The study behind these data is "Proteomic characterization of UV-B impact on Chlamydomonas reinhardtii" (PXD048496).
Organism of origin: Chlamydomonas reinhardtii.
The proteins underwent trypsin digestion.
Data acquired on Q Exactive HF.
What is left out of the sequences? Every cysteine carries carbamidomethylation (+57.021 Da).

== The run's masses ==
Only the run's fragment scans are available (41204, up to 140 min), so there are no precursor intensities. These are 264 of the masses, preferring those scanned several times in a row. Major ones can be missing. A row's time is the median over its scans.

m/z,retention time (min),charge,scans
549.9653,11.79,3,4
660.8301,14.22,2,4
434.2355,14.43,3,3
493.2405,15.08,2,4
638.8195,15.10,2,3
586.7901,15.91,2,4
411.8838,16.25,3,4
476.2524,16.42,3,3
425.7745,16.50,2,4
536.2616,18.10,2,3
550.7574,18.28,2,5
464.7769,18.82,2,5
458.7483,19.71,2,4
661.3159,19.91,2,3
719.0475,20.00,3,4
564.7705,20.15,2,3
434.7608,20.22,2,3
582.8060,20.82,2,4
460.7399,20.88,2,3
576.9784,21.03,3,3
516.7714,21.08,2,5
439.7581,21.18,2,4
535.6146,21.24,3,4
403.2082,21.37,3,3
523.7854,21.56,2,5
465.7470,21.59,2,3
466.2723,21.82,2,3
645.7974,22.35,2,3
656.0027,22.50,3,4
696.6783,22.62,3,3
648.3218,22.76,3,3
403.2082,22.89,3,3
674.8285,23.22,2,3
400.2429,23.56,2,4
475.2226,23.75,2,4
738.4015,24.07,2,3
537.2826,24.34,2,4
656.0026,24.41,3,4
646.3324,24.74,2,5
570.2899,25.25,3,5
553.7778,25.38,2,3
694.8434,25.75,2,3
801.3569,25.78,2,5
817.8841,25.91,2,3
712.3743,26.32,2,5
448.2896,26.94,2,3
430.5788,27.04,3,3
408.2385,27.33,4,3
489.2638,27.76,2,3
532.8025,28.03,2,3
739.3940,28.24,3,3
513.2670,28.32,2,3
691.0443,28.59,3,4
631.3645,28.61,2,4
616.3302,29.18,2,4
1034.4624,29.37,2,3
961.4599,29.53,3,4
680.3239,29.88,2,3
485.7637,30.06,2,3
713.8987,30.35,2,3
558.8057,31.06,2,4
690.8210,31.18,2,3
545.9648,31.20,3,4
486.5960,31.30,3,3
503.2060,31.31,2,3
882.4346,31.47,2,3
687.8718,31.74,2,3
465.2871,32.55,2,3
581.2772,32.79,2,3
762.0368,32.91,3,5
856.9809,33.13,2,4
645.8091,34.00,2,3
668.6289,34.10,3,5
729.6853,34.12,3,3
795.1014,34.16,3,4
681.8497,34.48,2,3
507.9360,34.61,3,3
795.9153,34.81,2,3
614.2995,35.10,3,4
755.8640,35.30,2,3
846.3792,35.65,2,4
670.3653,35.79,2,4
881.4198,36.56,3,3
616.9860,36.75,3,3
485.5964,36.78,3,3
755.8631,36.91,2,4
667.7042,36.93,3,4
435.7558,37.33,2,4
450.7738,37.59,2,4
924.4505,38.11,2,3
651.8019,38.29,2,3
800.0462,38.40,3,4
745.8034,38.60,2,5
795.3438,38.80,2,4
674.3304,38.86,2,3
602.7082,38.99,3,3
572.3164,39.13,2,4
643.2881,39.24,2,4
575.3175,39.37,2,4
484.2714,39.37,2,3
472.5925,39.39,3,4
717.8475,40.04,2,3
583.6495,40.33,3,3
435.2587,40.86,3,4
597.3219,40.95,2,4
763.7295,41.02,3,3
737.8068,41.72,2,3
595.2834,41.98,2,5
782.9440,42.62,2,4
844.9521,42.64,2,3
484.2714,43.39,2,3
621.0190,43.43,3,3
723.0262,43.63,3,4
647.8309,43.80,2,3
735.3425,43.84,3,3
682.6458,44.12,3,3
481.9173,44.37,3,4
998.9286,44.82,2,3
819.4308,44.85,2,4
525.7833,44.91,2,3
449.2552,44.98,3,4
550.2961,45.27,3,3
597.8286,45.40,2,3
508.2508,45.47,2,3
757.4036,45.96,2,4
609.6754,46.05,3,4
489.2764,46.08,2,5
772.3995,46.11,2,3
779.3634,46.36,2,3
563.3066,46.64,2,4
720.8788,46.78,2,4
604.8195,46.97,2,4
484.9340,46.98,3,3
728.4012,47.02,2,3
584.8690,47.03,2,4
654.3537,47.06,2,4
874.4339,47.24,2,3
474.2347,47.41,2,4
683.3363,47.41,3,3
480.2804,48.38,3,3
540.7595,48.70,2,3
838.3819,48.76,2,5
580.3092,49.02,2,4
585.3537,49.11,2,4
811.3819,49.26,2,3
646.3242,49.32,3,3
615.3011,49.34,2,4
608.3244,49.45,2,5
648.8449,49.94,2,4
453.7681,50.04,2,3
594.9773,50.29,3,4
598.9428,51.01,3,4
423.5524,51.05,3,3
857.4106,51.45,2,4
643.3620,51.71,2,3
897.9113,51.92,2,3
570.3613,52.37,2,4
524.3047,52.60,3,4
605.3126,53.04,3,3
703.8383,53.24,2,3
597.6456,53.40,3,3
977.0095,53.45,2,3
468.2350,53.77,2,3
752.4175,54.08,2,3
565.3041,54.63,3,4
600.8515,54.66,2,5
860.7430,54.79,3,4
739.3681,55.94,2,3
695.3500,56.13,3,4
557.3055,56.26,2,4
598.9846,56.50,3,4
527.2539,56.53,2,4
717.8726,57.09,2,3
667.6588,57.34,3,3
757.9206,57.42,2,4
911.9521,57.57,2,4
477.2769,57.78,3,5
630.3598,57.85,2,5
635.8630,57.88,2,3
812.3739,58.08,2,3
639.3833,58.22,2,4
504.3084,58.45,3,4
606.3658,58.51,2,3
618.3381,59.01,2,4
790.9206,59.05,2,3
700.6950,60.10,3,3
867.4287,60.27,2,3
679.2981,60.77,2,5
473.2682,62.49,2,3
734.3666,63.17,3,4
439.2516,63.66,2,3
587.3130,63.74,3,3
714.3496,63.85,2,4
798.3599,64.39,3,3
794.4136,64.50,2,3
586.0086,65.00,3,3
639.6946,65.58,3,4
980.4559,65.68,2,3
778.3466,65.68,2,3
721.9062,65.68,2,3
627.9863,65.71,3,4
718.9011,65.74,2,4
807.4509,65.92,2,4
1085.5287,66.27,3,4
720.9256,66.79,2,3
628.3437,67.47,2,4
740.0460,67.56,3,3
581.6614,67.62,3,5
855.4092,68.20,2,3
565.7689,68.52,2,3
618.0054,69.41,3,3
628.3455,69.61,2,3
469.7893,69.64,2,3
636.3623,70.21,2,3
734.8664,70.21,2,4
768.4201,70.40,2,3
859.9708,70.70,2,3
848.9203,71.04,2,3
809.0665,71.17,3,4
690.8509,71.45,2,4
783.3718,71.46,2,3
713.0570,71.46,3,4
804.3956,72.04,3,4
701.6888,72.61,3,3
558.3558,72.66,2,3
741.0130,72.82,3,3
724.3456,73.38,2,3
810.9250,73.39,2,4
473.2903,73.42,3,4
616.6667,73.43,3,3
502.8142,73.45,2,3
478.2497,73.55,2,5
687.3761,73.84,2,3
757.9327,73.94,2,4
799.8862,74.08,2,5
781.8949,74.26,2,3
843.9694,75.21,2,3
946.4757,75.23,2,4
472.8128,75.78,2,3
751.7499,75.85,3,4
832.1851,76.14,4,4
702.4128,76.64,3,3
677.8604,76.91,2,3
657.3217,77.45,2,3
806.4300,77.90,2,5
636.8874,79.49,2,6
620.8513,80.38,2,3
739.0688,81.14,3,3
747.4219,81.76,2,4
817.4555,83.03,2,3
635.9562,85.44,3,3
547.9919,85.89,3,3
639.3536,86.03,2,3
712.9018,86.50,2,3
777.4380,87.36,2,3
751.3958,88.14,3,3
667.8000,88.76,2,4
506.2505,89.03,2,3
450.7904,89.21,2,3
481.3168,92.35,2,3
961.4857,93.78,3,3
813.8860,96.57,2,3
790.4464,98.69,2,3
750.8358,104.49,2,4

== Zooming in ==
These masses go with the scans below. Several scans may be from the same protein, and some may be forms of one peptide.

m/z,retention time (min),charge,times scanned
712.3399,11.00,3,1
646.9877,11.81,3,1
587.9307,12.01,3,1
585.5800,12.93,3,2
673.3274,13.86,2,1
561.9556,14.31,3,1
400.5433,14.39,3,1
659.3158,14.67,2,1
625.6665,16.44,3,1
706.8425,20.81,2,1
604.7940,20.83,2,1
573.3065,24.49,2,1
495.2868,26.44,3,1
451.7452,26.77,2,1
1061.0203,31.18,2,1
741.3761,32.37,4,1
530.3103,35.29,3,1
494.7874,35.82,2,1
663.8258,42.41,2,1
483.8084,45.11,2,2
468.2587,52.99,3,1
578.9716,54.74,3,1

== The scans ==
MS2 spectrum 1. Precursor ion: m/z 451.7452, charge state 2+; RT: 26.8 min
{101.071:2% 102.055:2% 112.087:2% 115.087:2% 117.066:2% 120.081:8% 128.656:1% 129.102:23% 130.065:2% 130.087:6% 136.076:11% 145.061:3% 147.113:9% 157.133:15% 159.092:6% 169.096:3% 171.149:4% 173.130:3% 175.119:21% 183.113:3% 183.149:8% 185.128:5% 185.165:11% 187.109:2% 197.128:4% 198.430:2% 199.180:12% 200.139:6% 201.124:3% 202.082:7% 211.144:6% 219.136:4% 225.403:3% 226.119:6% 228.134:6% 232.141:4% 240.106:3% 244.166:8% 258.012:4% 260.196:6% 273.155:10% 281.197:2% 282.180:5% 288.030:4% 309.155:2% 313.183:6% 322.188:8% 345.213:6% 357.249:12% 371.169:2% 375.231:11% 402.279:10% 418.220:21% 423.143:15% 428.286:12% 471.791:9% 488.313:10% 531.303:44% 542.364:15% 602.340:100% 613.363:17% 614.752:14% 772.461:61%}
Interpretation: SGGVALWGR (0.99)
Matched peaks: 112.087 [imm. R-NH3] | 117.066 [a2] | 145.061 [b2] | 159.092 [imm. W] | 175.119 [y1] | 202.082 [b3] | 228.134 [internal GVA] | 232.141 [y2] | 418.220 [y3] | 531.303 [y4] | 602.340 [y5]

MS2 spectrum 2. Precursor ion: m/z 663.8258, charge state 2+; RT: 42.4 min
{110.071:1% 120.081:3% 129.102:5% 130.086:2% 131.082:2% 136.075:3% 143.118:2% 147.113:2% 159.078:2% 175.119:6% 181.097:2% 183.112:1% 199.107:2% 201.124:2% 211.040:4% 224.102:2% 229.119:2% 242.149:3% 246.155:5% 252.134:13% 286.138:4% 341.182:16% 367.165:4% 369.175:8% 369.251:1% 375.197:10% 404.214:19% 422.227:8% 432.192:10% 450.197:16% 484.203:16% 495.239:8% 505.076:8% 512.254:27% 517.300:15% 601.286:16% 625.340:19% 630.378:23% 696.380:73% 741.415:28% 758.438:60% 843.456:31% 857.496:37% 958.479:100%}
Interpretation: [-17.0265]-QSGIDFALHEAR (0.99)
Matched peaks: 110.071 [imm. H] | 120.081 [imm. F] | 175.119 [y1] | 201.124 [internal ID-CO] | 229.119 [internal ID] | 246.155 [y2] | 286.138 [internal GID] | 341.182 [a4] | 369.175 [b4] | 375.197 [y3] | 422.227 [y7^2+] | 484.203 [b5] | 512.254 [y4] | 625.340 [y5] | 696.380 [y6] | 843.456 [y7] | 958.479 [y8]

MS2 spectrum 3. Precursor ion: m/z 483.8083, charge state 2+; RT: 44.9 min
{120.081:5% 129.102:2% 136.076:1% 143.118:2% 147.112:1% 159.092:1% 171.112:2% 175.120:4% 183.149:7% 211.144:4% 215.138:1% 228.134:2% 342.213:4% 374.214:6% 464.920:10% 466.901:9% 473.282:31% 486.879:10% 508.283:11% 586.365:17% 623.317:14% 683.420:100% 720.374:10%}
Interpretation: GLIPIVGAAR (0.99)
Matched peaks: 143.118 [a2] | 171.112 [b2] | 175.120 [y1] | 183.149 [internal IP-CO] | 211.144 [internal IP] | 228.134 [internal VGA] | 342.213 [y7^2+] | 374.214 [y4] | 473.282 [y5] | 586.365 [y6] | 683.420 [y7]

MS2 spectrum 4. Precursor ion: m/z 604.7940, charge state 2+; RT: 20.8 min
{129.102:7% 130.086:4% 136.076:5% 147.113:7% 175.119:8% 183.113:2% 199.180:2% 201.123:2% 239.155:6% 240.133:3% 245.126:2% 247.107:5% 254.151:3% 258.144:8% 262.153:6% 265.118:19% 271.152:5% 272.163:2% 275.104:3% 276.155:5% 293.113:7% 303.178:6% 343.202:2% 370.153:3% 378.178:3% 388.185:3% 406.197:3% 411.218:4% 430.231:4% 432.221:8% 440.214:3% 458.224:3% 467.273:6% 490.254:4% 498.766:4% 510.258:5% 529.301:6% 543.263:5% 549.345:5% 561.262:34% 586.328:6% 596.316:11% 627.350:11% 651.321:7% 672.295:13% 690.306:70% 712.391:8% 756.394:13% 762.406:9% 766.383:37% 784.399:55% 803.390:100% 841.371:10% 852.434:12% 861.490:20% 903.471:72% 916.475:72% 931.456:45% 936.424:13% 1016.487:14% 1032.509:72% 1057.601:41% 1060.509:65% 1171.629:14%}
Interpretation: EYLLEEEQR (0.99)
Matched peaks: 136.076 [imm. Y] | 175.119 [y1] | 265.118 [a2] | 275.104 [b2-H2O] | 293.113 [b2] | 303.178 [y2] | 388.185 [b3-H2O] | 406.197 [b3] | 432.221 [y3] | 561.262 [y4] | 672.295 [y5-H2O] | 690.306 [y5] | 803.390 [y6] | 916.475 [y7]

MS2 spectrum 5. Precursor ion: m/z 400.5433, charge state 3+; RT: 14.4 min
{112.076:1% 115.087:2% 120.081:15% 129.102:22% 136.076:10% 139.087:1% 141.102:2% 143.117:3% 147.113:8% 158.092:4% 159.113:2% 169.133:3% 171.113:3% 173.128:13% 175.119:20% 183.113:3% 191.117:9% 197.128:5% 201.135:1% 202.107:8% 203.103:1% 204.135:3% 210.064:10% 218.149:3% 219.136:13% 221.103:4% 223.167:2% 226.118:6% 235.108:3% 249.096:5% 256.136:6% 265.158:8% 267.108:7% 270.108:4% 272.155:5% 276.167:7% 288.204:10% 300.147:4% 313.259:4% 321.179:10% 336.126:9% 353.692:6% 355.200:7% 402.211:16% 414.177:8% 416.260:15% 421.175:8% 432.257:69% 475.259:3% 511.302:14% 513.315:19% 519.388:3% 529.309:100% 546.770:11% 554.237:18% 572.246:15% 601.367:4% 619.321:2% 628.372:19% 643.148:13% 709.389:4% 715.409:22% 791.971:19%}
Interpretation: AFEHSVPSGLR (0.99)
Matched peaks: 120.081 [imm. F] | 143.117 [internal GL-CO] | 158.092 [y1-NH3] | 169.133 [internal VP-CO] | 171.113 [internal GL] | 175.119 [y1] | 191.117 [a2] | 197.128 [internal VP] | 249.096 [internal EH-H2O] | 265.158 [y5^2+] | 267.108 [internal EH] | 288.204 [y2] | 355.200 [internal PSGL] | 414.177 [internal FEH] | 432.257 [y4] | 511.302 [y5-H2O] | 529.309 [y5] | 554.237 [b5-H2O] | 572.246 [b5] | 628.372 [y6] | 715.409 [y7]

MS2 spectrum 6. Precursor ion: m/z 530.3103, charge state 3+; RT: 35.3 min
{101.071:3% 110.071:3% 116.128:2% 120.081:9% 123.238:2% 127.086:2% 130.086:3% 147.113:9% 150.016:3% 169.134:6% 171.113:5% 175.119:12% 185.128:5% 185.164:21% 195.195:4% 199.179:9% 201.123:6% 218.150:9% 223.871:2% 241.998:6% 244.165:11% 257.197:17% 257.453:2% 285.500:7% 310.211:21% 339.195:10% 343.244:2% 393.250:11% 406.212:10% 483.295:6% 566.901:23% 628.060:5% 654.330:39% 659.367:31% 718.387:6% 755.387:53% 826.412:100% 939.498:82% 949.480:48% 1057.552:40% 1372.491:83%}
Interpretation: VLQPVLLATSASHPR (0.90)
Matched peaks: 101.071 [imm. Q] | 110.071 [imm. H] | 175.119 [y1] | 185.128 [internal LA] | 185.164 [a2] | 310.211 [internal PVL] | 654.330 [y6] | 755.387 [y7] | 826.412 [y8] | 939.498 [y9]

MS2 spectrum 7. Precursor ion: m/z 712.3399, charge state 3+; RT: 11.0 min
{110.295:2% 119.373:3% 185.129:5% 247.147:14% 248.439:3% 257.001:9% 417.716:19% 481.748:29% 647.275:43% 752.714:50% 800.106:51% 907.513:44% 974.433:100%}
Interpretation: ARAPPPPM[+15.9949]AGAGAGAGAAGGDDQR (0.60)
Matched peaks: 247.147 [b5^2+] | 417.716 [b8^2+] | 481.748 [b10^2+] | 647.275 [y6] | 974.433 [y11]

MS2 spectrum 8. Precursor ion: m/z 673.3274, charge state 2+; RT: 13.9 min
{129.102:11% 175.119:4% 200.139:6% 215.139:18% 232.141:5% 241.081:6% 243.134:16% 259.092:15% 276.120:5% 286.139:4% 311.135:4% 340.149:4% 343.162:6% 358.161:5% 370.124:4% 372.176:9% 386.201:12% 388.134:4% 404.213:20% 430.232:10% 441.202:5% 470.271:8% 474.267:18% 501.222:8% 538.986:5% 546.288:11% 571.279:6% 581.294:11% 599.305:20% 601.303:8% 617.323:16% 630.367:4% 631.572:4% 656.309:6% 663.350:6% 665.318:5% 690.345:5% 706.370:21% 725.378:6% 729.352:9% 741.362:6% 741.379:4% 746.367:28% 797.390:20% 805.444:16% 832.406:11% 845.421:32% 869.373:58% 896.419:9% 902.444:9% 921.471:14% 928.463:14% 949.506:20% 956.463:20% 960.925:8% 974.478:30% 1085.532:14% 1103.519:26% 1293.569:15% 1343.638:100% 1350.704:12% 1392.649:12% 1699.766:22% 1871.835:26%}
Interpretation: LEEEVEAAAKQE (0.99)
Matched peaks: 215.139 [a2] | 243.134 [b2] | 259.092 [y2-NH3] | 276.120 [y2] | 340.149 [internal EEV-H2O] | 343.162 [internal EAAA] | 358.161 [internal EEV] | 370.124 [internal EEE-H2O] | 372.176 [b3] | 386.201 [y3-H2O] | 388.134 [internal EEE] | 404.213 [y3] | 501.222 [b4] | 546.288 [y5] | 617.323 [y6] | 746.367 [y7] | 956.463 [y9-H2O] | 974.478 [y9] | 1103.519 [y10]

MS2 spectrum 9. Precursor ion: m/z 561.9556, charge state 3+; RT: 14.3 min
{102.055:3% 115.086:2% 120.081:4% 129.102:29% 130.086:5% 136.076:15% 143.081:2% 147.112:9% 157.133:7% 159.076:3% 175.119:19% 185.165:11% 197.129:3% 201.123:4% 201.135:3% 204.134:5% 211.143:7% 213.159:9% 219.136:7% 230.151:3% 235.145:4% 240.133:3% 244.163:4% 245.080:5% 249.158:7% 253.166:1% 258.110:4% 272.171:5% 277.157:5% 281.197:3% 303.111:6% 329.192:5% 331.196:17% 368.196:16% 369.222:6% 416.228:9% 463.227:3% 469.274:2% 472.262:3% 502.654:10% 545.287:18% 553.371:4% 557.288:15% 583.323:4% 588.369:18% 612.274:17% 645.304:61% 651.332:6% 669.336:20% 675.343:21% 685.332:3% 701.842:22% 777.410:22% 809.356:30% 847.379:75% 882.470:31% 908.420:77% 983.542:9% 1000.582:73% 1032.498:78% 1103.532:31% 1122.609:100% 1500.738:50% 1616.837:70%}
Interpretation: LAPLDAAGKGAEEEGAGK (0.90)
Matched peaks: 102.055 [imm. E] | 129.102 [y1-H2O] | 130.086 [y1-NH3] | 147.112 [y1] | 157.133 [a2] | 204.134 [y2] | 258.110 [internal DAA] | 645.304 [y14^2+] | 701.842 [y15^2+] | 847.379 [y9] | 1032.498 [y11] | 1103.532 [y12]

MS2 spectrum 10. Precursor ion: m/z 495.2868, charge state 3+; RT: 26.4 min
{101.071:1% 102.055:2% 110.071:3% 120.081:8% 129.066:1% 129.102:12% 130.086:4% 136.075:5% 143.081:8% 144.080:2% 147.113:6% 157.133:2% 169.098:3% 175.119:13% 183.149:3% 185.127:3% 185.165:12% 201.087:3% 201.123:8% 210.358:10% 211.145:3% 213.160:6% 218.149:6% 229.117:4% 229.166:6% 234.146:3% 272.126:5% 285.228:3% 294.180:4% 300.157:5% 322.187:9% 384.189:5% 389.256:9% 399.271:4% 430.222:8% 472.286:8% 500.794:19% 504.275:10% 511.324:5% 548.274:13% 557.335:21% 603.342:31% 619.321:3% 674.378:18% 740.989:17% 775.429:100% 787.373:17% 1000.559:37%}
Interpretation: AAEVLGADKLNAIAK (0.99)
Matched peaks: 102.055 [imm. E] | 129.102 [y1-H2O] | 130.086 [y1-NH3] | 143.081 [b2] | 147.113 [y1] | 201.123 [y2-NH3] | 218.149 [y2] | 272.126 [b3] | 300.157 [internal AEV] | 472.286 [y9^2+] | 500.794 [y10^2+] | 557.335 [y11^2+] | 1000.559 [y10]
Probable co-eluting peptide: VLTAVDLTR [z=2] - 175.119 [y1] | 213.160 [b2] | 504.275 [y4] | 603.342 [y5] | 674.378 [y6] | 775.429 [y7]

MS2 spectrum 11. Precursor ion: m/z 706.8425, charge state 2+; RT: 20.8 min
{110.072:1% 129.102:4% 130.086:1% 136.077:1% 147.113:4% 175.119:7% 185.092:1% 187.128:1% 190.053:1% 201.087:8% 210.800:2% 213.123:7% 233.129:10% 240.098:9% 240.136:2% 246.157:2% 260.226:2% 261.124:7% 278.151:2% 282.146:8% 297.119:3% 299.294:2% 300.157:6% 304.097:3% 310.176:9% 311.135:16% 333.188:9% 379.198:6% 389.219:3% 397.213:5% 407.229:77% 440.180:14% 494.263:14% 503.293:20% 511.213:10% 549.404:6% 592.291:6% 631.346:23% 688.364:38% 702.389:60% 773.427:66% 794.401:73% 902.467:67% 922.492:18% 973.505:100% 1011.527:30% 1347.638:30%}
Interpretation: [-17.0265]-QQAEAEAAQGLSAR (0.99)
Matched peaks: 175.119 [y1] | 201.087 [internal AE] | 240.098 [b2] | 246.157 [y2] | 311.135 [b3] | 333.188 [y3] | 440.180 [b4] | 503.293 [y5] | 511.213 [b5] | 631.346 [y6] | 702.389 [y7] | 773.427 [y8] | 902.467 [y9] | 973.505 [y10]

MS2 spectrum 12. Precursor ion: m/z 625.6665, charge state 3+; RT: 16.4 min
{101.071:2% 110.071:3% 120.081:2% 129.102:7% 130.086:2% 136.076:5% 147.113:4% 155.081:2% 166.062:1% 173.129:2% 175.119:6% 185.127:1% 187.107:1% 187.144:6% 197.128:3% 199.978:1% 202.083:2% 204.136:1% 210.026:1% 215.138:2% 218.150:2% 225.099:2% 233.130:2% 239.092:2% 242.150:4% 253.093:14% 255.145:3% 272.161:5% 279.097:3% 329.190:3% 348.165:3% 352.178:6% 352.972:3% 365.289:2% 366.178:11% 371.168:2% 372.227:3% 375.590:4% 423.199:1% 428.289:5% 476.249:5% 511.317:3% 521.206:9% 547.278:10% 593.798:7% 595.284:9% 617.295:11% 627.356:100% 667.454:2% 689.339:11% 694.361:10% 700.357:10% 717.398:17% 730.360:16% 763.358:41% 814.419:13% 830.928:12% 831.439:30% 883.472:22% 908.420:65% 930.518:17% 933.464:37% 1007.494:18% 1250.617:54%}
Interpretation: TLPGHDNPIVNPYKGPR (0.90)
Matched peaks: 110.071 [imm. H] | 136.076 [imm. Y] | 175.119 [y1] | 187.144 [a2] | 197.128 [b2-H2O] | 215.138 [b2] | 255.145 [y2-NH3] | 329.190 [y3] | 717.398 [y6] | 814.419 [y7-NH3] | 830.928 [y15^2+] | 831.439 [y7] | 930.518 [y8]

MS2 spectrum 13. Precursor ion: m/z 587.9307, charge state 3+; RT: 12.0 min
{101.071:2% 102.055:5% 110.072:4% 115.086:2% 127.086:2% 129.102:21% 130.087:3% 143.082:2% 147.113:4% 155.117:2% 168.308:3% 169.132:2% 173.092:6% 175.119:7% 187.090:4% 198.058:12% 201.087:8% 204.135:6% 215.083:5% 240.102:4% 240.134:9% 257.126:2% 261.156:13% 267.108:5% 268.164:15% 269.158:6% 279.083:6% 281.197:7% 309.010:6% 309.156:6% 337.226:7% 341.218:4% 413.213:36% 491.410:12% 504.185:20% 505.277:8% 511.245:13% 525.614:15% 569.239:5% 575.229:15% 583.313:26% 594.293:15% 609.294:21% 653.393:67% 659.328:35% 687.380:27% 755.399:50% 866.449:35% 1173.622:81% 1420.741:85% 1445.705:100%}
Interpretation: M[+15.9949]MGPAASDTETAAVHEK (0.60); or MM[+15.9949]GPAASDTETAAVHEK (0.25)
Localization is not certain.
Matched peaks (first sequence): 102.055 [imm. E] | 110.072 [imm. H] | 129.102 [y1-H2O] | 130.087 [y1-NH3] | 147.113 [y1] | 215.083 [b2-CH4SO] | 240.134 [internal PAA] | 279.083 [b2] | 413.213 [y3] | 504.185 [b5] | 575.229 [b6] | 583.313 [y5] | 755.399 [y7] | 866.449 [y8-H2O]

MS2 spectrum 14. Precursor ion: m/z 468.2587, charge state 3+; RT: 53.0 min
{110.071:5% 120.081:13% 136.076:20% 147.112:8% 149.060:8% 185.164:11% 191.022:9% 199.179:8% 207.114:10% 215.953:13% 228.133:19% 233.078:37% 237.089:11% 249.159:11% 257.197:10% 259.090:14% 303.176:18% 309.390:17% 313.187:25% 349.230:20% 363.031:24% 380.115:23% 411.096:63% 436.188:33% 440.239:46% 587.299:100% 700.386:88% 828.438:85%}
Interpretation: GGILYAQLFHAGR (0.99)
Matched peaks: 110.071 [imm. H] | 120.081 [imm. F] | 136.076 [imm. Y] | 228.133 [b3] | 303.176 [y3] | 313.187 [internal AQL] | 440.239 [y4] | 587.299 [y5] | 700.386 [y6] | 828.438 [y7]

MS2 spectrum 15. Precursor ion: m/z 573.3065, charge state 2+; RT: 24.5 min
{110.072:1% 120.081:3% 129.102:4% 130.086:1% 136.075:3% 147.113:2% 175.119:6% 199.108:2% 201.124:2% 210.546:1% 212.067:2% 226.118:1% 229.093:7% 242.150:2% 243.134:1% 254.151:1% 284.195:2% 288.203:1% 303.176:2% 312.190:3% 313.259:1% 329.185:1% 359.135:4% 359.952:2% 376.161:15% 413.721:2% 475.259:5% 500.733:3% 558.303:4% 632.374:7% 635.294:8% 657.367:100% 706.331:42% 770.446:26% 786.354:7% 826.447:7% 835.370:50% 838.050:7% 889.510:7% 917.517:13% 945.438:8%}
Interpretation: NNFLPGAGTVR (0.90)
Matched peaks: 120.081 [imm. F] | 175.119 [y1] | 201.124 [internal TV] | 212.067 [b2-NH3] | 226.118 [internal PGA] | 229.093 [b2] | 329.185 [y7^2+] | 359.135 [b3-NH3] | 376.161 [b3] | 657.367 [y7] | 770.446 [y8] | 917.517 [y9]

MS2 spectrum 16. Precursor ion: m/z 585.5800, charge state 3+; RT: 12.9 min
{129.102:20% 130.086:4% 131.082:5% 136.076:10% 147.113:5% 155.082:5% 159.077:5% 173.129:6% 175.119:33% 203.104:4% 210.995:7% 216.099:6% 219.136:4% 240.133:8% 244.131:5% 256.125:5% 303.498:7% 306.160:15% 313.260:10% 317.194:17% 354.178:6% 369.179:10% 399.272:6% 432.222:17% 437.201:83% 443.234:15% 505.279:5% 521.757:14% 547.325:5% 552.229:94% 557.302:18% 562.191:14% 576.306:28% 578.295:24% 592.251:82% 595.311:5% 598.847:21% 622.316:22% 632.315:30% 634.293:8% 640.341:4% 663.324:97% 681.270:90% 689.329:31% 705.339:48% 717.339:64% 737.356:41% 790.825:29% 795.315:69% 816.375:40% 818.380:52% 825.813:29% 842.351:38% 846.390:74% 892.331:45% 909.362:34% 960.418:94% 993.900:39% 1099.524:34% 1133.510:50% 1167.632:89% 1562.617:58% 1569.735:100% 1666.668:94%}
Interpretation: ASLRECENNEDMMR (0.99)
Matched peaks: 131.082 [a2] | 159.077 [b2] | 175.119 [y1] | 306.160 [y2] | 437.201 [y3] | 552.229 [y4] | 557.302 [b5] | 681.270 [y5] | 717.339 [b6] | 795.315 [y6] | 818.380 [a7] | 842.351 [y13^2+] | 846.390 [b7] | 892.331 [y7-NH3] | 909.362 [y7] | 960.418 [b8] | 1562.617 [b13-H2O] | 1666.668 [y13-NH3]

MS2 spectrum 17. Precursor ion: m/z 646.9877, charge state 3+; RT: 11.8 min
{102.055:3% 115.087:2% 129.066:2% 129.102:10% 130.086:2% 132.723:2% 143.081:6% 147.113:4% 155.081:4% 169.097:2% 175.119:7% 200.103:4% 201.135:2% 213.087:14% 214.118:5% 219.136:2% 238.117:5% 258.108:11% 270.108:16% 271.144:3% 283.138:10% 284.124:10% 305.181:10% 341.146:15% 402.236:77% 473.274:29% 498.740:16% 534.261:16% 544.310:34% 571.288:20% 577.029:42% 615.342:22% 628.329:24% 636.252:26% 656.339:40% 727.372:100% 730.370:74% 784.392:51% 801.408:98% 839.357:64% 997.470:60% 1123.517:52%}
Interpretation: KAGAGEAAAGPDAAADAAAPSAK (0.99)
Matched peaks: 102.055 [imm. E] | 115.087 [internal AA-CO] | 129.066 [internal AG] | 129.102 [y1-H2O] | 130.086 [y1-NH3] | 143.081 [internal AA] | 147.113 [y1] | 155.081 [internal GP] | 169.097 [internal AP] | 200.103 [internal AGA] | 213.087 [internal PD] | 214.118 [internal AAA] | 258.108 [internal AGE] | 270.108 [internal GPD] | 284.124 [internal PDA] | 305.181 [y3] | 341.146 [internal AGPD] | 402.236 [y4] | 473.274 [y5] | 498.740 [b12^2+] | 534.261 [b13^2+] | 544.310 [y6] | 615.342 [y7] | 656.339 [b8] | 727.372 [b9] | 730.370 [y8] | 784.392 [b10] | 801.408 [y9]

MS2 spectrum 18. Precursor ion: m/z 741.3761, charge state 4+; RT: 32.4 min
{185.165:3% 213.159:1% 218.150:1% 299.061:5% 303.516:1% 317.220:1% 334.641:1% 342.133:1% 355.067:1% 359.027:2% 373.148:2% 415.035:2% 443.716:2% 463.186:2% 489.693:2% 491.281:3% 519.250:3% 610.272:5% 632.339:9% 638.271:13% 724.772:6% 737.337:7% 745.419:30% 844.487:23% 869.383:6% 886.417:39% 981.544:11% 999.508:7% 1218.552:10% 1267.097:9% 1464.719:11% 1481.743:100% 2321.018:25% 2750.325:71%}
Interpretation: VLSSQNGREYLLEEEQRGGEEEIVAK (0.60)
Matched peaks: 185.165 [a2] | 213.159 [b2] | 218.150 [y2] | 317.220 [y3] | 1267.097 [b22^2+] | 1481.743 [precursor^2+] | 2750.325 [y24]

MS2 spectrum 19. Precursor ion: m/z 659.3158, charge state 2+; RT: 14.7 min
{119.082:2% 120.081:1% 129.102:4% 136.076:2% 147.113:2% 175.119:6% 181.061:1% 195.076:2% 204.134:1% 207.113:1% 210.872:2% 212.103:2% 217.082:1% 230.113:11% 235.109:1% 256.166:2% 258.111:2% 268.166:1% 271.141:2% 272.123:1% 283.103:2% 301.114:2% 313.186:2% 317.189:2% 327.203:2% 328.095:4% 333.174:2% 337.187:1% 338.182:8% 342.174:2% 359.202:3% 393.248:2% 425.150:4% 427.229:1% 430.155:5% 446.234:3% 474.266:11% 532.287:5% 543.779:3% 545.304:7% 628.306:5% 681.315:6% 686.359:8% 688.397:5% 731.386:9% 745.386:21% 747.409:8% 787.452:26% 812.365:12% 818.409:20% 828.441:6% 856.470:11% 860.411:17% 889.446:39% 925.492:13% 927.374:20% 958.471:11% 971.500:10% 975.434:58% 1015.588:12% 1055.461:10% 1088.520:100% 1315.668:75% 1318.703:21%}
Interpretation: TQLDDAEVEAAR (0.99)
Matched peaks: 175.119 [y1] | 212.103 [b2-H2O] | 230.113 [b2] | 272.123 [internal EAA] | 317.189 [y3] | 446.234 [y4] | 545.304 [y5] | 745.386 [y7] | 860.411 [y8] | 975.434 [y9] | 1055.461 [b10-NH3] | 1088.520 [y10]
Probable co-eluting peptide: LAAAVASGAAAAAGSR [z=2] - 256.166 [b3] | 327.203 [b4] | 532.287 [y6] | 818.409 [y10] | 889.446 [y11]

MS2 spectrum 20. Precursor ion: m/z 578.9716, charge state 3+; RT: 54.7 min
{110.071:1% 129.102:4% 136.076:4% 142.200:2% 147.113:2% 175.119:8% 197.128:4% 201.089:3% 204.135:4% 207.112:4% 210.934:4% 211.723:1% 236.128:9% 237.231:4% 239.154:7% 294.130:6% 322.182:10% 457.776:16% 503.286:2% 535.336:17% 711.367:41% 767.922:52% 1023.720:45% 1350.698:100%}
Interpretation: EALASFSDDRLLLER (0.90)
Matched peaks: 175.119 [y1] | 201.089 [b2] | 457.776 [y7^2+] | 711.367 [y12^2+] | 767.922 [y13^2+] | 1350.698 [y11]

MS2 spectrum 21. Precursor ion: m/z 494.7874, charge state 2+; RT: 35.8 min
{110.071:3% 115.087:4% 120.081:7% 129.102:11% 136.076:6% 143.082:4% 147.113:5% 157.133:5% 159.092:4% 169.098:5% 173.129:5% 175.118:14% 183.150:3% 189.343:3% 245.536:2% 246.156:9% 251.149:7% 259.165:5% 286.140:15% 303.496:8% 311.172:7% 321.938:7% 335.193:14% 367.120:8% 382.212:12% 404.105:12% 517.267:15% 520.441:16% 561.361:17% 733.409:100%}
Interpretation: AALGDLLTSK (0.98)
Matched peaks: 115.087 [a2] | 129.102 [y1-H2O] | 143.082 [b2] | 147.113 [y1] | 286.140 [internal LGD] | 335.193 [y3] | 561.361 [y5] | 733.409 [y7]

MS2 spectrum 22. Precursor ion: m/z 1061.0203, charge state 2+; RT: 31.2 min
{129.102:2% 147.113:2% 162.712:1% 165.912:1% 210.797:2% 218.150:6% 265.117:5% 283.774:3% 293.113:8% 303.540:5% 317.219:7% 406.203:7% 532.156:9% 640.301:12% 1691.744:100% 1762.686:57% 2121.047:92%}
Interpretation: EYLLEEEQRGGEEEIVAK (0.90)
Matched peaks: 129.102 [y1-H2O] | 147.113 [y1] | 218.150 [y2] | 265.117 [a2] | 293.113 [b2] | 317.219 [y3] | 406.203 [b3] | 1691.744 [b14] | 2121.047 [precursor]

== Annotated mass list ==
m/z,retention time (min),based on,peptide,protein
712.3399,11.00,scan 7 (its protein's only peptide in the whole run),ARAPPPPM[+15.9949]AGAGAGAGAAGGDDQR (uncertain),"Transmembrane protein (A8JAP2), if the peptide is right (rests on one peptide)"
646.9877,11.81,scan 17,KAGAGEAAAGPDAAADAAAPSAK,Uncharacterized protein (A0A2K3E5I9)
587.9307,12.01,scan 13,M[+15.9949]MGPAASDTETAAVHEK (site uncertain),D-lactate dehydrogenase (cytochrome) (A8J2E9)
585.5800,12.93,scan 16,ASLRECENNEDMMR,D-lactate dehydrogenase (cytochrome) (A8J2E9)
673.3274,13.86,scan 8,LEEEVEAAAKQE,Uncharacterized protein (A8J5D4)
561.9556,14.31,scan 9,LAPLDAAGKGAEEEGAGK,Uncharacterized protein (A0A2K3E5I9)
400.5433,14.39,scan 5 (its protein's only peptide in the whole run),AFEHSVPSGLR,WD repeat-containing protein 75 second beta-propeller domain-containing protein (A0A2K3DTS3) (rests on one peptide)
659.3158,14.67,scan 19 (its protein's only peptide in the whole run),TQLDDAEVEAAR,Vacuole membrane protein (A0A2K3DNE8) (rests on one peptide)
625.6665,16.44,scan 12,TLPGHDNPIVNPYKGPR,Uncharacterized protein (A8J5D4)
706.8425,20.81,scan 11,[-17.0265]-QQAEAEAAQGLSAR,Uncharacterized protein (A0A2K3DNT9)
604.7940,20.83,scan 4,EYLLEEEQR,H(+)-exporting diphosphatase (A8J0B0)
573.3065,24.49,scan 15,NNFLPGAGTVR,Uncharacterized protein (A0A2K3DNT9)
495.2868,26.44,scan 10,AAEVLGADKLNAIAK,Uncharacterized protein (A0A2K3E5I9)
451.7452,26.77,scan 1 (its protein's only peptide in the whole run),SGGVALWGR,Plastid lipid-associated protein/fibrillin conserved domain-containing protein (A8J1I3) (rests on one peptide)
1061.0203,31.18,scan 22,EYLLEEEQRGGEEEIVAK,H(+)-exporting diphosphatase (A8J0B0)
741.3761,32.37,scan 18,VLSSQNGREYLLEEEQRGGEEEIVAK (uncertain),"H(+)-exporting diphosphatase (A8J0B0), if the peptide is right"
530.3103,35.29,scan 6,VLQPVLLATSASHPR,Uncharacterized protein (A0A2K3E5I9)
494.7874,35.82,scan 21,AALGDLLTSK,Uncharacterized protein (A0A2K3E5I9)
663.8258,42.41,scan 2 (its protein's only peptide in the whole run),[-17.0265]-QSGIDFALHEAR,poly(A)-specific ribonuclease (A0A2K3DW42) (rests on one peptide)
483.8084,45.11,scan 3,GLIPIVGAAR,D-lactate dehydrogenase (cytochrome) (A8J2E9)
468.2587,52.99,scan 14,GGILYAQLFHAGR,NADH:flavin oxidoreductase/NADH oxidase N-terminal domain-containing protein (A8J6R7)
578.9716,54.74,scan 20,EALASFSDDRLLLER,Uncharacterized protein (A0A2K3DNT9)

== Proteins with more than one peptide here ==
- Scans 3, 13 and 16: 3 peptides of D-lactate dehydrogenase (cytochrome) (CHLRE_06g288700v5, A8J2E9). These scans cover residues 422-435, 511-520 and 865-881 of its 1095 residues.
- Scans 4 and 22: 2 peptides of H(+)-exporting diphosphatase (CHLRE_09g394436v5, A8J0B0). These scans cover residues 48-65 of its 763 residues. Scan 18 may belong here too.
- Scans 6, 9, 10, 17 and 21: 5 peptides of Uncharacterized protein (CHLRE_01g012350v5, A0A2K3E5I9). These scans cover residues 299-313, 654-676, 754-771, 1154-1163 and 1283-1297 of its 1513 residues.
- Scans 8 and 12: 2 peptides of Uncharacterized protein (CHLRE_12g527550v5, A8J5D4). These scans cover residues 88-104 and 113-124 of its 124 residues.
- Scans 11, 15 and 20: 3 peptides of Uncharacterized protein (CHLRE_06g278098v5, A0A2K3DNT9). These scans cover residues 187-201, 349-359 and 485-498 of its 790 residues.